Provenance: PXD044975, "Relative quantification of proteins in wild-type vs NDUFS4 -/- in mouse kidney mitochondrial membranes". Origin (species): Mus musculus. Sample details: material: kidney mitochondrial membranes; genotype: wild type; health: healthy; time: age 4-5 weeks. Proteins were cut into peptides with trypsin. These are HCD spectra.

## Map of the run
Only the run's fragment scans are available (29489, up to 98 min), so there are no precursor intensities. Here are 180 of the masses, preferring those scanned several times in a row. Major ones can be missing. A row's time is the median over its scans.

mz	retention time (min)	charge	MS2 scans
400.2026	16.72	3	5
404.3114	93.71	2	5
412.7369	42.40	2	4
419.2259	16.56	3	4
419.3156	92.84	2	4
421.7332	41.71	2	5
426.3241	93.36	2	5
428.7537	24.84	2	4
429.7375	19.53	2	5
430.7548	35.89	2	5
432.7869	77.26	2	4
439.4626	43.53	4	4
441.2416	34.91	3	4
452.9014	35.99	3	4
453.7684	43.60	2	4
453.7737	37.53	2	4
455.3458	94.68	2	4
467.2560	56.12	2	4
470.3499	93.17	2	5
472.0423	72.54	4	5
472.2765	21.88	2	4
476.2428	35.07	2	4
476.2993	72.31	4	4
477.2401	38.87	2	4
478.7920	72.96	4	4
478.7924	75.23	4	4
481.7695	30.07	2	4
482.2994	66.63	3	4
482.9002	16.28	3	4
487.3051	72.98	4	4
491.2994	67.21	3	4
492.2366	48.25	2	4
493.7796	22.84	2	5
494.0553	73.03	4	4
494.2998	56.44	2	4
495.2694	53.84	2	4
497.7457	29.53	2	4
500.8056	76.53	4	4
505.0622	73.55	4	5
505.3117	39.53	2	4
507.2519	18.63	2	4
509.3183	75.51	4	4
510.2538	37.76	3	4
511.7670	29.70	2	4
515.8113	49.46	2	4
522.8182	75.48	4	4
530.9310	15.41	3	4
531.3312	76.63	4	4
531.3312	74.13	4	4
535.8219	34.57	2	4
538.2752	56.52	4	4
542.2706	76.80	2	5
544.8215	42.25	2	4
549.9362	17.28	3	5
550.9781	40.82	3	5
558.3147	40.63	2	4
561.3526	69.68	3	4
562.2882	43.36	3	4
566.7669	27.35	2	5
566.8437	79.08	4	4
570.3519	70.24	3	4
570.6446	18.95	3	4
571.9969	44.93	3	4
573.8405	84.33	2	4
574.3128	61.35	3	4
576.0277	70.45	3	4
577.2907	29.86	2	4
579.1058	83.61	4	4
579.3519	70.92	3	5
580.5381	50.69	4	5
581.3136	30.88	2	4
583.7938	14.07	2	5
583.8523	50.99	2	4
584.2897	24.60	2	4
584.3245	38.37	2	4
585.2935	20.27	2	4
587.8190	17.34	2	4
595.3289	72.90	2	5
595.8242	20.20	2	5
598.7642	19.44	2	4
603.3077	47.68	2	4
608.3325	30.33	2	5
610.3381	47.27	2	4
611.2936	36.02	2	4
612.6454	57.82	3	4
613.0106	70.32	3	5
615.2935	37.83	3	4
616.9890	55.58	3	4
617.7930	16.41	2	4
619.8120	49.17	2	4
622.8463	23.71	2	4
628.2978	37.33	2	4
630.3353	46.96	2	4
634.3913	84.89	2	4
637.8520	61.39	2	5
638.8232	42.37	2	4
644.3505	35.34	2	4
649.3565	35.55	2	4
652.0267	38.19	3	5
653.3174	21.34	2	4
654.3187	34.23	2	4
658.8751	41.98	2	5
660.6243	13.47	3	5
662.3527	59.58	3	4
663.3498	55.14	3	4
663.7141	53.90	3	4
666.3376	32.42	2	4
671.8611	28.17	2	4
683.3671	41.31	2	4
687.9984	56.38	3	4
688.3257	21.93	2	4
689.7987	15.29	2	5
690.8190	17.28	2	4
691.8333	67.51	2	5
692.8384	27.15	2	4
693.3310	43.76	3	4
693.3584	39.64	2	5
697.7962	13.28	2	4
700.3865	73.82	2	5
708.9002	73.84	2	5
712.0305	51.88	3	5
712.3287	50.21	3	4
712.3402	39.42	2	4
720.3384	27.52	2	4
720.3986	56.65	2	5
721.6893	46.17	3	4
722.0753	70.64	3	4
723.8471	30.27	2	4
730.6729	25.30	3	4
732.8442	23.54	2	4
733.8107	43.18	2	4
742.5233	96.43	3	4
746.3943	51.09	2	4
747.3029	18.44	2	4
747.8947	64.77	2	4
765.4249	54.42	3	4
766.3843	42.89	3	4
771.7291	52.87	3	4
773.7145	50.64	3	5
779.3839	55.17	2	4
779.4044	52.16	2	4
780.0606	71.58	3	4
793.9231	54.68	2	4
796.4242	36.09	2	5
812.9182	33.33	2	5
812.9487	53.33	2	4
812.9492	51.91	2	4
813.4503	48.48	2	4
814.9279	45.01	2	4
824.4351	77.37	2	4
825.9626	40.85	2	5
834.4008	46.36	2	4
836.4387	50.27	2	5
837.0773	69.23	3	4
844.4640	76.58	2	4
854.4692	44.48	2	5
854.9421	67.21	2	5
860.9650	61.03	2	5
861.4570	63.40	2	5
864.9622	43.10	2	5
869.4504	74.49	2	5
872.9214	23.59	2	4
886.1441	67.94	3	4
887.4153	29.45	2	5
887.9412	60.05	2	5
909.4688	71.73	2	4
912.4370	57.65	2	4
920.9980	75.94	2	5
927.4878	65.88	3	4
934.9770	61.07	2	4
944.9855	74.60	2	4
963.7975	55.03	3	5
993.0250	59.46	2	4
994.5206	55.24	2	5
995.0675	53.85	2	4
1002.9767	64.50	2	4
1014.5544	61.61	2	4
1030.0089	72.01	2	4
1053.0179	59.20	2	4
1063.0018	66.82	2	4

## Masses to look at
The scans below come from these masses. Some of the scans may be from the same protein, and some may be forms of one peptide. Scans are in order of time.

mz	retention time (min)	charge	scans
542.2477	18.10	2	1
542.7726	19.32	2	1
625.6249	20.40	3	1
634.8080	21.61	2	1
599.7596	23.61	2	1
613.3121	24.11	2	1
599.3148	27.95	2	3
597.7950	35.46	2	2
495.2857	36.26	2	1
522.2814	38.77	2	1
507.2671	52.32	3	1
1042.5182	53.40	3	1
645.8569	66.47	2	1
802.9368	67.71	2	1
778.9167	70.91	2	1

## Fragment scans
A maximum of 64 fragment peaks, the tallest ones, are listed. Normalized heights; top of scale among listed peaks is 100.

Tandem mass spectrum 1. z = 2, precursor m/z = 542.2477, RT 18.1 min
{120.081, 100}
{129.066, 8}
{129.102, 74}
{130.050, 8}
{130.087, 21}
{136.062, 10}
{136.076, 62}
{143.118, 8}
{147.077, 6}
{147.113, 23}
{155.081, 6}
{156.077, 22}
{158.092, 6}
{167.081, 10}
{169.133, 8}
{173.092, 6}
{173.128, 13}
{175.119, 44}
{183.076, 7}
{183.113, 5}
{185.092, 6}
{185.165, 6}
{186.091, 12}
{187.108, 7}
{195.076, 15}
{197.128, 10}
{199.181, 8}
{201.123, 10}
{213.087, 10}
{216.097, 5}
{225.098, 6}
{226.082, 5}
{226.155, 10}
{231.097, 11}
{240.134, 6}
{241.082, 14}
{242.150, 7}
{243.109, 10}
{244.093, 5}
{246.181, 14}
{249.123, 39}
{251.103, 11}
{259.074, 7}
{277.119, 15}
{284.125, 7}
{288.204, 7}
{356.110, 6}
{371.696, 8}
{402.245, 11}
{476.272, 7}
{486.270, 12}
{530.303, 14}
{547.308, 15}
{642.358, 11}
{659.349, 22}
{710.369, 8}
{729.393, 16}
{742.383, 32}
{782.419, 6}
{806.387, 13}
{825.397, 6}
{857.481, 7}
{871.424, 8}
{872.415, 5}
Labelled peaks: 147.113 y1, 246.181 y2, 476.272 y4, 547.308 y5, 710.369 y6, 825.397 y7, 129.102 y1-H2O, 130.087 y1-NH3, 241.082 b2-H2O, 356.110 b3-H2O, 231.097 a2, 136.076 imm. Y
Peptide: EEDYATEVK
Probability: 0.99
Alternatives: none
Protein: Protein disulfide-isomerase A4 (Pdia4, P08003)

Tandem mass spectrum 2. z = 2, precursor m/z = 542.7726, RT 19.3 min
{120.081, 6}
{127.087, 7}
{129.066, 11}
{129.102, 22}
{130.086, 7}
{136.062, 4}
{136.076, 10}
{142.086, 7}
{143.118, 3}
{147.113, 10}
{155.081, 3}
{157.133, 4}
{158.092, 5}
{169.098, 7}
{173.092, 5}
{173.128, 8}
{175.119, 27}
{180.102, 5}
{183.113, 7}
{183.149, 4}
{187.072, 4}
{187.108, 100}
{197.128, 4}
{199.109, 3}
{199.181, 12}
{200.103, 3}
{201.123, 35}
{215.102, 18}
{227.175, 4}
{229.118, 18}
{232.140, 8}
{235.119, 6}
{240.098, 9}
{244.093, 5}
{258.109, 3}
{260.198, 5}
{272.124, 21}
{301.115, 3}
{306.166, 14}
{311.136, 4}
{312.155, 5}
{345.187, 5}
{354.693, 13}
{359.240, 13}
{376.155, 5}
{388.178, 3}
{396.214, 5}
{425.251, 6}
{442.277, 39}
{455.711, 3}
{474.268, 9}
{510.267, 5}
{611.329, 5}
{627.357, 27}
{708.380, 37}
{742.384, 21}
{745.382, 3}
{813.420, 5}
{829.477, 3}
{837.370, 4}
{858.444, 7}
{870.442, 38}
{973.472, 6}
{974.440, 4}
Labelled peaks: 175.119 y1, 232.140 y2, 442.277 y4, 627.357 y6, 742.384 y7, 813.420 y8, 870.442 y9, 215.102 b2, 272.124 b3, 158.092 y1-NH3, 425.251 y4-NH3, 187.108 a2, 129.066 internal GA, 187.072 internal AD, 244.093 internal GAD, 301.115 internal DGQ
Peptide: DVGADGQPLGR
Probability: 0.99
Alternatives: none
Protein: Peptidyl-prolyl cis-trans isomerase F, mitochondrial (Ppif, Q99KR7)

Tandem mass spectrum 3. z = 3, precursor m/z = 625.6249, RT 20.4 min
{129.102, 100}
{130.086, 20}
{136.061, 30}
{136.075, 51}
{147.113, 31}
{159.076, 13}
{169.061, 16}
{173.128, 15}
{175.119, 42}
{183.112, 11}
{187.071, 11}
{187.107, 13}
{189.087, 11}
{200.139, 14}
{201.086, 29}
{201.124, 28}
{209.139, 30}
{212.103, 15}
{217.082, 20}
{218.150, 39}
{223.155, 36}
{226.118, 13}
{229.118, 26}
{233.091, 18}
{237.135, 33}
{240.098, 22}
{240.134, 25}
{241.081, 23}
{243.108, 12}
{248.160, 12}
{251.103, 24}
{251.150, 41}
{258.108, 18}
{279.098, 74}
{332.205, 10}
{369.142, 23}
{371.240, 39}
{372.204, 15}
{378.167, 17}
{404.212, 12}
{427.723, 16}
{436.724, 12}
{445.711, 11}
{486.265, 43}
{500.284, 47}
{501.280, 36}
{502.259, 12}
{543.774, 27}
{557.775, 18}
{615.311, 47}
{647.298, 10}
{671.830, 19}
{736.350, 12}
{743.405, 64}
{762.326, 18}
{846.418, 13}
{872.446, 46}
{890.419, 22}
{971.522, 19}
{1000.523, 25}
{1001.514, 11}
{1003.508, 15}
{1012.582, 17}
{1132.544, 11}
Labelled peaks: 147.113 y1, 218.150 y2, 404.212 y4, 647.298 y6, 762.326 y7, 890.419 y8, 445.711 y8++, 1003.508 y9, 502.259 y9++, 1132.544 y10, 187.071 b2, 258.108 b3, 129.102 y1-H2O, 130.086 y1-NH3, 200.139 y2-H2O, 201.124 y2-NH3, 557.775 y10-H2O++, 671.830 y12-NH3++, 736.350 y13-NH3++, 169.061 b2-H2O, 240.098 b3-H2O, 369.142 b4-H2O, 159.076 a2
Peptide: EGAEEQVEIKDNEGEAK
Probability: 0.99
Alternatives: none
Protein: Cell growth regulator with EF hand domain protein 1 (Cgref1, Q8R1U2)
Probable co-eluting peptide: YDVEKDEPVR [z=2] - 175.119 y1, 279.098 b2, 371.240 y3, 378.167 b3, 500.284 y4, 615.311 y5, 743.405 y6, 872.446 y7

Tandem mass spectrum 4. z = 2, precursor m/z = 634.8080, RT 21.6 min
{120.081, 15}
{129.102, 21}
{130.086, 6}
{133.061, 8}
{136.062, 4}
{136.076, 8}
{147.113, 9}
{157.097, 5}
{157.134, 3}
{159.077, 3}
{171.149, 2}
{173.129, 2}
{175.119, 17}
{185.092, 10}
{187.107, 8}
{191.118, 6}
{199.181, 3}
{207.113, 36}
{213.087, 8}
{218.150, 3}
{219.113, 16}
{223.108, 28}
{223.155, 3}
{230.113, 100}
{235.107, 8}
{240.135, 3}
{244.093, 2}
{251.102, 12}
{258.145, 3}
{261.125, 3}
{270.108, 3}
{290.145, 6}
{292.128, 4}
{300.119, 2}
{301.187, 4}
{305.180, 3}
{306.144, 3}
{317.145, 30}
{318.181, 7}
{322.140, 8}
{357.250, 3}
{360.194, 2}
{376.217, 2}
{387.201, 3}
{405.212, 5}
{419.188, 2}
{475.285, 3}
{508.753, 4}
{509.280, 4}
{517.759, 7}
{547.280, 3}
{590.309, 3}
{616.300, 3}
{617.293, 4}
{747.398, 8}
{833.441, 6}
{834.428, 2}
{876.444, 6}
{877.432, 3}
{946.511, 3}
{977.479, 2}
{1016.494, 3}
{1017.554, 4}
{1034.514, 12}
Labelled peaks: 175.119 y1, 290.145 y2, 419.188 y3, 547.280 y4, 747.398 y6, 876.444 y7, 977.479 y8, 1034.514 y9, 517.759 y9++, 235.107 b2, 292.128 b3, 616.300 y5-H2O, 1016.494 y9-H2O, 508.753 y9-H2O++, 617.293 b6-H2O, 207.113 a2, 306.144 internal FGT, 120.081 imm. F
Peptide: SFGTELSKEDR
Probability: 0.99
Alternatives: none
Protein: V-type proton ATPase subunit d 1 (Atp6v0d1, P51863) (or a close relative)

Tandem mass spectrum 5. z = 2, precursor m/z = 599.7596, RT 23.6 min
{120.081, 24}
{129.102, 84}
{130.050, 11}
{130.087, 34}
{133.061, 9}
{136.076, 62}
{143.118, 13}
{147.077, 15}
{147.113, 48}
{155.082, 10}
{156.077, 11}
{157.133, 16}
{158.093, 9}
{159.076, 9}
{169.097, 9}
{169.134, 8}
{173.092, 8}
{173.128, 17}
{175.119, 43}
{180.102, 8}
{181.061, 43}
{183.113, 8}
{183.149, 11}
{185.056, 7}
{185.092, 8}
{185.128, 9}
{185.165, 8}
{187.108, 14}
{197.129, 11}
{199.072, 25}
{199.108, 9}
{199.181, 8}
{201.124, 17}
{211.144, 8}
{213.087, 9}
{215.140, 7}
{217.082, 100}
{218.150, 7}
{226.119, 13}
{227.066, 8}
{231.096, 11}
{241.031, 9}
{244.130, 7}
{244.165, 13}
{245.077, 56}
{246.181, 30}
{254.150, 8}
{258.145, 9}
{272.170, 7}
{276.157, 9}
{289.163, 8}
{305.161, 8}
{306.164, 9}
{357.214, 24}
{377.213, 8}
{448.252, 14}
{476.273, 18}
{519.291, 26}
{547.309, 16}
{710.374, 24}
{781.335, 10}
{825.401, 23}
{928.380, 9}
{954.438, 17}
Compared with scan 1, the neutral mass is about 115.02 Da heavier. The peaks in common include scan 1's y1, y2, y4, y5, y6 and y7.
Labelled peaks: 147.113 y1, 246.181 y2, 476.273 y4, 547.309 y5, 710.374 y6, 825.401 y7, 954.438 y8, 245.077 b2, 129.102 y1-H2O, 130.087 y1-NH3, 357.214 y3-H2O, 227.066 b2-H2O, 217.082 a2, 155.082 internal AT-H2O, 173.092 internal AT, 213.087 internal TE-H2O, 231.096 internal TE, 136.076 imm. Y
Peptide: DEEDYATEVK
Probability: 0.99
Alternatives: none
Protein: Protein disulfide-isomerase A4 (Pdia4, P08003)

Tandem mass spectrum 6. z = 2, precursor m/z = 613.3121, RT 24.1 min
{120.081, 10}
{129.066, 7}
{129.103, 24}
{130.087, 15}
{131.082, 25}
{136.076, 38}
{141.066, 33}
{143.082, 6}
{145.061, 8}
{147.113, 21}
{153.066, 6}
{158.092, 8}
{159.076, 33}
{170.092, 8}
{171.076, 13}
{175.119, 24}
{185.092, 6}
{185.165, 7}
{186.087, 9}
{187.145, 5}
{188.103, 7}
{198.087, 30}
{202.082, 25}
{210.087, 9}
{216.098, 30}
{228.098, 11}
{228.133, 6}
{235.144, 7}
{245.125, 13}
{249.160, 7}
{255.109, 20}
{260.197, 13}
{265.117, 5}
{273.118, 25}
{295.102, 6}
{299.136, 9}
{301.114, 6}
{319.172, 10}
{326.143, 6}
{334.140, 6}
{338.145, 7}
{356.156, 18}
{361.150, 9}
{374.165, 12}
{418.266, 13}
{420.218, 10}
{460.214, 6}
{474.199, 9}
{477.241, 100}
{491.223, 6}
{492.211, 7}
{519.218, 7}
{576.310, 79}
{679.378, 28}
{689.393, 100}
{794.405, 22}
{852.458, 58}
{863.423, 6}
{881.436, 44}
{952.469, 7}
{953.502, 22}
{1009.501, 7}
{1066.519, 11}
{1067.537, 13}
Labelled peaks: 175.119 y1, 319.172 y3, 420.218 y4, 477.241 y5, 576.310 y6, 689.393 y7, 852.458 y8, 953.502 y9, 1067.537 y10, 159.076 b2, 273.118 b3, 374.165 b4, 158.092 y1-NH3, 460.214 y5-NH3, 141.066 b2-H2O, 255.109 b3-H2O, 356.156 b4-H2O, 519.218 b5-H2O, 131.082 a2, 245.125 a3, 145.061 internal GS, 188.103 internal TN-CO, 198.087 internal TN-H2O, 216.098 internal TN, 265.117 internal TY, 136.076 imm. Y
Peptide: GTNTYLVGTGSR
Probability: 0.99
Alternatives: none
Protein: Endoribonuclease LACTB2 (Lactb2, Q99KR3)

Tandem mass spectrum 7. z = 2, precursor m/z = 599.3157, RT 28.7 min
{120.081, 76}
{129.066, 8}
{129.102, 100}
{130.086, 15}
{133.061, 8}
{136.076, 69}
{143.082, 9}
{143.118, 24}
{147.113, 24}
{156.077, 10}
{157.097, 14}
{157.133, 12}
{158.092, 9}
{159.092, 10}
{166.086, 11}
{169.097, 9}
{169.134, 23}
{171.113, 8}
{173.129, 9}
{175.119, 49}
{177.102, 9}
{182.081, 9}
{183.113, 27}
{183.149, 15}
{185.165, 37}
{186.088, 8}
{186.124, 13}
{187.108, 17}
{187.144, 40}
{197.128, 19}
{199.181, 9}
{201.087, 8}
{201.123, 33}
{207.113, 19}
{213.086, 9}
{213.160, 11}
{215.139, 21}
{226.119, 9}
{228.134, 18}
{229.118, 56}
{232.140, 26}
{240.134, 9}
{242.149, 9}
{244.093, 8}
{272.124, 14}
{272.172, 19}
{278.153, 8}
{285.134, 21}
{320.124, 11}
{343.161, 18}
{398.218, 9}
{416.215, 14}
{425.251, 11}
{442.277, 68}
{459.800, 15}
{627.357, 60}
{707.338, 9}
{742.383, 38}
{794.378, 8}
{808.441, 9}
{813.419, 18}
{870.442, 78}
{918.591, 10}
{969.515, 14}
Compared with scan 2, the neutral mass is about 113.09 Da heavier. Recurring here: scan 2's y1, y2, y4, y6, y7, y8 and y9.
Labelled peaks: 175.119 y1, 232.140 y2, 442.277 y4, 627.357 y6, 742.383 y7, 813.419 y8, 870.442 y9, 969.515 y10, 229.118 b2, 158.092 y1-NH3, 425.251 y4-NH3, 201.123 a2, 228.134 internal VGA, 244.093 internal GAD, 272.124 internal DVG, 343.161 internal DVGA
Peptide: LDVGADGQPLGR
Probability: 0.99
Alternatives: none
Protein: Peptidyl-prolyl cis-trans isomerase F, mitochondrial (Ppif, Q99KR7)

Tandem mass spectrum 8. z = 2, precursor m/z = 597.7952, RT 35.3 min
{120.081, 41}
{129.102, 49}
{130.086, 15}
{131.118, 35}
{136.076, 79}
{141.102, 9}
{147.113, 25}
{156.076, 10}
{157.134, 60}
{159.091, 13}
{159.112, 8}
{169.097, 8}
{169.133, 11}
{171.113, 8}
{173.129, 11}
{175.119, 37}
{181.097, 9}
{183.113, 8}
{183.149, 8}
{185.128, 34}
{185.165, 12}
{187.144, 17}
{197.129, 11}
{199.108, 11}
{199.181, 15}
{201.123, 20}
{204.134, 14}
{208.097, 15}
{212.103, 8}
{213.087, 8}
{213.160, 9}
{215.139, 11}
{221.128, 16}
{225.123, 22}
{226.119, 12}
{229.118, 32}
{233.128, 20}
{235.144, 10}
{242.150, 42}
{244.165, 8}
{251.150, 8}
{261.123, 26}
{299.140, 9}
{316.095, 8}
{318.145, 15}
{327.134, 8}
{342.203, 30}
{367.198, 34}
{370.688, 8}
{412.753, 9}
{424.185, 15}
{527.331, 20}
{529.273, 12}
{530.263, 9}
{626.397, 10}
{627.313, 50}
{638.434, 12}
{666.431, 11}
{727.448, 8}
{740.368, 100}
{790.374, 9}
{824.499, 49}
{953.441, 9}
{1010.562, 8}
Labelled peaks: 147.113 y1, 204.134 y2, 367.198 y3, 530.263 y4, 627.313 y5, 790.374 y6, 953.441 y7, 242.150 b2, 129.102 y1-H2O, 130.086 y1-NH3, 225.123 b2-NH3, 424.185 internal YYP, 136.076 imm. Y
Peptide: LQYYPYYGK
Probability: 0.99
Alternatives: none
Protein: Sodium/potassium-transporting ATPase subunit beta-1 (Atp1b1, P14094)

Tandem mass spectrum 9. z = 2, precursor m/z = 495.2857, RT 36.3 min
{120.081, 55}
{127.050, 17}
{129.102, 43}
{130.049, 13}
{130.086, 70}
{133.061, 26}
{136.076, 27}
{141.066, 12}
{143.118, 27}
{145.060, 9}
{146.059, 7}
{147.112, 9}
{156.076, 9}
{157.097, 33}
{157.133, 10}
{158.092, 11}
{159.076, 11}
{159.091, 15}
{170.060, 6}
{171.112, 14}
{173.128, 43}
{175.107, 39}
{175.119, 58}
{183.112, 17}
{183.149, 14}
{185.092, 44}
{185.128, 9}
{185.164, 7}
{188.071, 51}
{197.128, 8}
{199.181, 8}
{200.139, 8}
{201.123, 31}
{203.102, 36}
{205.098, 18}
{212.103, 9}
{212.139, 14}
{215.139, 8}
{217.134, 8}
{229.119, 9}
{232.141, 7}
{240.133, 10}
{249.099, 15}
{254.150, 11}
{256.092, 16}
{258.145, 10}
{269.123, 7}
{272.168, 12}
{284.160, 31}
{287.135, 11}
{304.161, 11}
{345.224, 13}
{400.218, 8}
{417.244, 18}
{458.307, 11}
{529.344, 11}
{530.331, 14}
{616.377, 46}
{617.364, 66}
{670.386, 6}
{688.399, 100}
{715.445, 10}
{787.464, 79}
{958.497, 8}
Labelled peaks: 175.119 y1, 304.161 y2, 417.244 y3, 530.331 y4, 617.364 y5, 688.399 y6, 787.464 y7, 203.102 b2, 158.092 y1-NH3, 287.135 y2-NH3, 400.218 y3-NH3, 670.386 y6-H2O, 185.092 b2-H2O, 284.160 b3-H2O, 175.107 a2, 240.133 internal VAS-H2O, 258.145 internal VAS
Peptide: TTVASLLER
Probability: 0.99
Alternatives: none
Protein: Mitochondrial potassium channel ATP-binding subunit (Abcb8, Q9CXJ4)

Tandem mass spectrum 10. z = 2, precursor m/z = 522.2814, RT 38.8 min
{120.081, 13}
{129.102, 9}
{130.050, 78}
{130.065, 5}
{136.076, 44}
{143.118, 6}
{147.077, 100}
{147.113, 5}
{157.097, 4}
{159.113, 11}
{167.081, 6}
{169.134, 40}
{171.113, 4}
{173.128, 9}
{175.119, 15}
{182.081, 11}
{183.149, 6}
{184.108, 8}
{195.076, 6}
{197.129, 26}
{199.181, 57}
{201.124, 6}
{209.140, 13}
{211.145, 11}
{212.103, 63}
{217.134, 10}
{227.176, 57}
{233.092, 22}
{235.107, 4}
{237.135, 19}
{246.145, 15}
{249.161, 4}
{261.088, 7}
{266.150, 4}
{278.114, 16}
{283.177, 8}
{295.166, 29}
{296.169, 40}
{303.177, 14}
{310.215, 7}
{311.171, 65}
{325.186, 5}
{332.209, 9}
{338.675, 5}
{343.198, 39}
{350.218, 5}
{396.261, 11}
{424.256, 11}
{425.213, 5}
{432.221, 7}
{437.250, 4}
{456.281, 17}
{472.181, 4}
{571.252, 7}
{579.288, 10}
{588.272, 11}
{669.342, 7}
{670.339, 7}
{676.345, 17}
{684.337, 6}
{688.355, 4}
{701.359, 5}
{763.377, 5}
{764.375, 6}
Labelled peaks: 147.077 y1, 246.145 y2, 343.198 y3, 456.281 y4, 278.114 b2, 588.272 b5, 701.359 b6, 130.050 y1-NH3, 325.186 y3-H2O, 261.088 b2-NH3, 472.181 b4-NH3, 571.252 b5-NH3, 684.337 b6-NH3, 310.215 internal VLP, 311.171 internal PNV, 424.256 internal PNVL, 425.213 internal NPNV, 136.076 imm. Y
Peptide: YNPNVLPVQ
Probability: 0.99
Alternatives: none
Protein: Sodium/potassium-transporting ATPase subunit beta-1 (Atp1b1, P14094)

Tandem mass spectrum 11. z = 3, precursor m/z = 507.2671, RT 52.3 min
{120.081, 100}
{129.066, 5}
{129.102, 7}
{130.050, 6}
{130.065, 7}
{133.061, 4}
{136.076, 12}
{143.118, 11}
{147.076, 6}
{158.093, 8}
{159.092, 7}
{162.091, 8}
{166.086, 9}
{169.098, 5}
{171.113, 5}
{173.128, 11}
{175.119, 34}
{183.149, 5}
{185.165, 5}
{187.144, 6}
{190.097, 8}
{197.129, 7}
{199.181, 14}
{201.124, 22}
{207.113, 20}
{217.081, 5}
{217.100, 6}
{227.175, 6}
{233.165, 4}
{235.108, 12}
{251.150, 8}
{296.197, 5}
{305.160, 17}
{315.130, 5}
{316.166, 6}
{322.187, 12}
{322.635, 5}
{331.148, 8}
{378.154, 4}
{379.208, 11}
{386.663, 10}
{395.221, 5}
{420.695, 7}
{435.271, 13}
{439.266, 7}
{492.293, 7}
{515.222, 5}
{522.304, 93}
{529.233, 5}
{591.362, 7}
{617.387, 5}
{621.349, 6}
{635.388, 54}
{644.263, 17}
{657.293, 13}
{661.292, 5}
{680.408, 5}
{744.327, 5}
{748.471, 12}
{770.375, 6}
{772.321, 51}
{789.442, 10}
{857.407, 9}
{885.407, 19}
Labelled peaks: 175.119 y1, 322.187 y2, 435.271 y3, 522.304 y4, 635.388 y5, 748.471 y6, 515.222 b4, 644.263 b5, 322.635 b5++, 772.321 b6, 386.663 b6++, 885.407 b7, 158.093 y1-NH3, 305.160 y2-NH3, 378.154 b6-NH3++, 744.327 a6, 857.407 a7, 173.128 internal IS-CO, 199.181 internal II-CO, 201.124 internal IS, 227.175 internal II, 529.233 internal NREE, 120.081 imm. F
Peptide: N(deam)NREEQIISLFR
Probability: 0.65
Alternatives: NN(deam)REEQIISLFR (0.30)
Same sequence; the site is what is uncertain.
Protein: Endoribonuclease LACTB2 (Lactb2, Q99KR3)

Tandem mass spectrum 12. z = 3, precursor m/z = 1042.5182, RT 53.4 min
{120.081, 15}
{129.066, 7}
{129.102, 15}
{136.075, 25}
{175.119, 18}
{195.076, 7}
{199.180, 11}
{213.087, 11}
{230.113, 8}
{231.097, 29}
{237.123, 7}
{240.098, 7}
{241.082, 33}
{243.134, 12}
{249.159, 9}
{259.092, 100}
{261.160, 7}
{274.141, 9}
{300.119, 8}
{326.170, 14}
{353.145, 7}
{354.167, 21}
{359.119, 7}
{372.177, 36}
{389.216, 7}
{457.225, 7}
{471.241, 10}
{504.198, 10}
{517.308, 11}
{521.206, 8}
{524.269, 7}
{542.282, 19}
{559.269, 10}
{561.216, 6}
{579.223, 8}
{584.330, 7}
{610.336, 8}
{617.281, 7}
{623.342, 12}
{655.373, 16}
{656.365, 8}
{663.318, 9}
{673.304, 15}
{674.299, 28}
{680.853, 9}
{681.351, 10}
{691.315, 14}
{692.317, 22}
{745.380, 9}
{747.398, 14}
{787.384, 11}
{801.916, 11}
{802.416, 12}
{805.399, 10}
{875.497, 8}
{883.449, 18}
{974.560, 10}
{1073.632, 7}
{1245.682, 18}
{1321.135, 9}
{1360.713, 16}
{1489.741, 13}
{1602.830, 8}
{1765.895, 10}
Labelled peaks: 175.119 y1, 517.308 y5, 747.398 y7, 875.497 y8, 974.560 y9, 1073.632 y10, 1245.682 y12, 623.342 y12++, 1360.713 y13, 680.853 y13++, 1489.741 y14, 745.380 y14++, 1602.830 y15, 801.916 y15++, 1765.895 y16, 883.449 y16++, 259.092 b2, 372.177 b3, 542.282 b5, 241.082 b2-H2O, 354.167 b3-H2O, 524.269 b5-H2O, 231.097 a2, 129.066 internal GA, 230.113 internal GAT, 243.134 internal EI, 261.160 internal FI, 389.216 internal QFI, 120.081 imm. F, 136.075 imm. Y, 681.351 y13++ isotope, 802.416 y15++ isotope
Peptide: EEIIGNGEQQFIYIEN(deam)GDVVKTEGATLR selected as M+2
Probability: 0.90
Alternatives: none
Protein: Endoribonuclease LACTB2 (Lactb2, Q99KR3)

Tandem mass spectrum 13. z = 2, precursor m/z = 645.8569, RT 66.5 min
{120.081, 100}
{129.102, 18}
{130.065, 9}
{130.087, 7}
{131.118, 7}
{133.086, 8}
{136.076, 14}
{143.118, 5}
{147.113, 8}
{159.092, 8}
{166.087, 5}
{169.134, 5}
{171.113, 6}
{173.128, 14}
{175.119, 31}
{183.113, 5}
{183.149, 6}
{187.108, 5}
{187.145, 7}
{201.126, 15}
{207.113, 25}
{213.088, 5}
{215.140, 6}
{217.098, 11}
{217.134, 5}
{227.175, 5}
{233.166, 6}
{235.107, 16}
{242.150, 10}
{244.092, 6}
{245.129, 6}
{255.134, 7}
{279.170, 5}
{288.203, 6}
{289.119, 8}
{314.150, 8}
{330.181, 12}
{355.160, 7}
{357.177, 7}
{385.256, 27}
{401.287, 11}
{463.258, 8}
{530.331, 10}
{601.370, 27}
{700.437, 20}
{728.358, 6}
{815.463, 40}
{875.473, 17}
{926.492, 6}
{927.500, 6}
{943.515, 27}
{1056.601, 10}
Labelled peaks: 175.119 y1, 288.203 y2, 401.287 y3, 530.331 y4, 601.370 y5, 700.437 y6, 815.463 y7, 943.515 y8, 1056.601 y9, 235.107 b2, 926.492 y8-NH3, 463.258 y8-H2O++, 217.098 b2-H2O, 330.181 b3-H2O, 207.113 a2, 143.118 internal VA-CO, 171.113 internal VA, 227.175 internal LL, 242.150 internal LQ, 244.092 internal QD, 357.177 internal LQD, 120.081 imm. F, 927.500 y8-NH3 isotope
Peptide: FSLQDVAELLR
Probability: 0.99
Alternatives: none
Protein: NAD-dependent protein deacetylase sirtuin-3 (Sirt3, Q8R104)

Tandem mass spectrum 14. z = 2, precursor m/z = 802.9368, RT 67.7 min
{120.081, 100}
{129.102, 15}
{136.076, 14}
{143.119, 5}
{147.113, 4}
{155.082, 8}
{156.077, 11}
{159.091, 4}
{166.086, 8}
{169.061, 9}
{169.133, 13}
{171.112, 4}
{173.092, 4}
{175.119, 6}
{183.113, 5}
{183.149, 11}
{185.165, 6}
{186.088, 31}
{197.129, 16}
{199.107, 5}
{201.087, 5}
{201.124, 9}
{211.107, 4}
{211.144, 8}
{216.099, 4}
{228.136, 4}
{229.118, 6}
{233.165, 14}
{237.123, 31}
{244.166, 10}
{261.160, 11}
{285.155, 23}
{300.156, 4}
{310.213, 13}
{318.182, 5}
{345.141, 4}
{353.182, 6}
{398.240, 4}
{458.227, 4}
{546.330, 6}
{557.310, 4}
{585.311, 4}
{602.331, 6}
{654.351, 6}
Labelled peaks: 237.123 y2, 546.330 y5, 186.088 b2, 285.155 b3, 398.240 b4, 602.331 b6, 169.061 b2-NH3, 143.119 internal IG-CO, 169.133 internal PV-CO, 171.112 internal IG, 183.113 internal IS-H2O, 197.129 internal PV, 201.124 internal IS, 216.099 internal SQ, 228.136 internal QV, 233.165 internal FI-CO, 261.160 internal FI, 310.213 internal PVL, 318.182 internal IGF, 345.141 internal SQE, 458.227 internal ISQE, 120.081 imm. F
Peptide: GQVIGFISQEPVLFA
Probability: 0.75
Alternatives: none
Protein: Mitochondrial potassium channel ATP-binding subunit (Abcb8, Q9CXJ4), if the peptide is right

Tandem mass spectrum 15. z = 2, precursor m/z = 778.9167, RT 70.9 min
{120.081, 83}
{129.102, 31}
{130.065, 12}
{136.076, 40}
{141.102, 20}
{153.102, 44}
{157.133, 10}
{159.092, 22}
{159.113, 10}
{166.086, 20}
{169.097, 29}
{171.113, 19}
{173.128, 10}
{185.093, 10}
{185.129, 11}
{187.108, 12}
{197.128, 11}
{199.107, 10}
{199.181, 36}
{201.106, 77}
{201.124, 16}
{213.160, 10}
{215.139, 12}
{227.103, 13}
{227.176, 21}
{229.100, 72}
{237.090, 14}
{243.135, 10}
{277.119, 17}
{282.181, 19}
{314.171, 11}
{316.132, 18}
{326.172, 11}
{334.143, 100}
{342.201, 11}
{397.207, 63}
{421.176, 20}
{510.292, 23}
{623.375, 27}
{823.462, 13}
Labelled peaks: 237.090 y2, 334.143 y3, 421.176 y4, 227.176 b2, 623.375 b6, 316.132 y3-H2O, 199.181 a2, 282.181 internal LPA, 314.171 internal LEA, 342.201 internal LDL, 397.207 internal PALD, 510.292 internal PALDL
Peptide: LLPALDLLEASSPMS
Probability: 0.90
Alternatives: none
Protein: Haloacid dehalogenase-like hydrolase domain-containing protein 3 (Hdhd3, Q9CYW4)

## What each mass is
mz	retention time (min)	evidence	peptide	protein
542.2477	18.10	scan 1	EEDYATEVK	Pdia4
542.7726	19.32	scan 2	DVGADGQPLGR	Ppif
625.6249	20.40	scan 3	EGAEEQVEIKDNEGEAK	Cgref1
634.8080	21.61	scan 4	SFGTELSKEDR	Atp6v0d1 (or a close relative)
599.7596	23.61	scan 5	DEEDYATEVK	Pdia4
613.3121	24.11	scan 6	GTNTYLVGTGSR	Lactb2
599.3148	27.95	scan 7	LDVGADGQPLGR	Ppif
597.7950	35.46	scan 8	LQYYPYYGK	Atp1b1
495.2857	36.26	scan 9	TTVASLLER	Abcb8
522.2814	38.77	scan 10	YNPNVLPVQ	Atp1b1
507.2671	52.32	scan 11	N(deam)NREEQIISLFR (site uncertain)	Lactb2
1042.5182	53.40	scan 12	EEIIGNGEQQFIYIEN(deam)GDVVKTEGATLR selected as M+2	Lactb2
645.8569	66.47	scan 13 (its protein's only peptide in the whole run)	FSLQDVAELLR	Sirt3 (rests on one peptide)
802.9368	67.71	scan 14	GQVIGFISQEPVLFA (uncertain)	Abcb8, if the peptide is right
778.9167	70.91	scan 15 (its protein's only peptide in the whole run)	LLPALDLLEASSPMS	Hdhd3 (rests on one peptide)

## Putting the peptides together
- Scans 1 and 5: 2 peptides of Protein disulfide-isomerase A4 (Pdia4, P08003). These scans cover residues 447-456 of its 638 residues.
- Scans 2 and 7: 2 peptides of Peptidyl-prolyl cis-trans isomerase F, mitochondrial (Ppif, Q99KR7). These scans cover residues 49-60 of its 206 residues.
- Scans 6, 11 and 12: 3 peptides of Endoribonuclease LACTB2 (Lactb2, Q99KR3). These scans cover residues 30-41, 111-138 and 218-229 of its 288 residues.
- Scans 8 and 10: 2 peptides of Sodium/potassium-transporting ATPase subunit beta-1 (Atp1b1, P14094). These scans cover residues 205-213 and 241-249 of its 304 residues.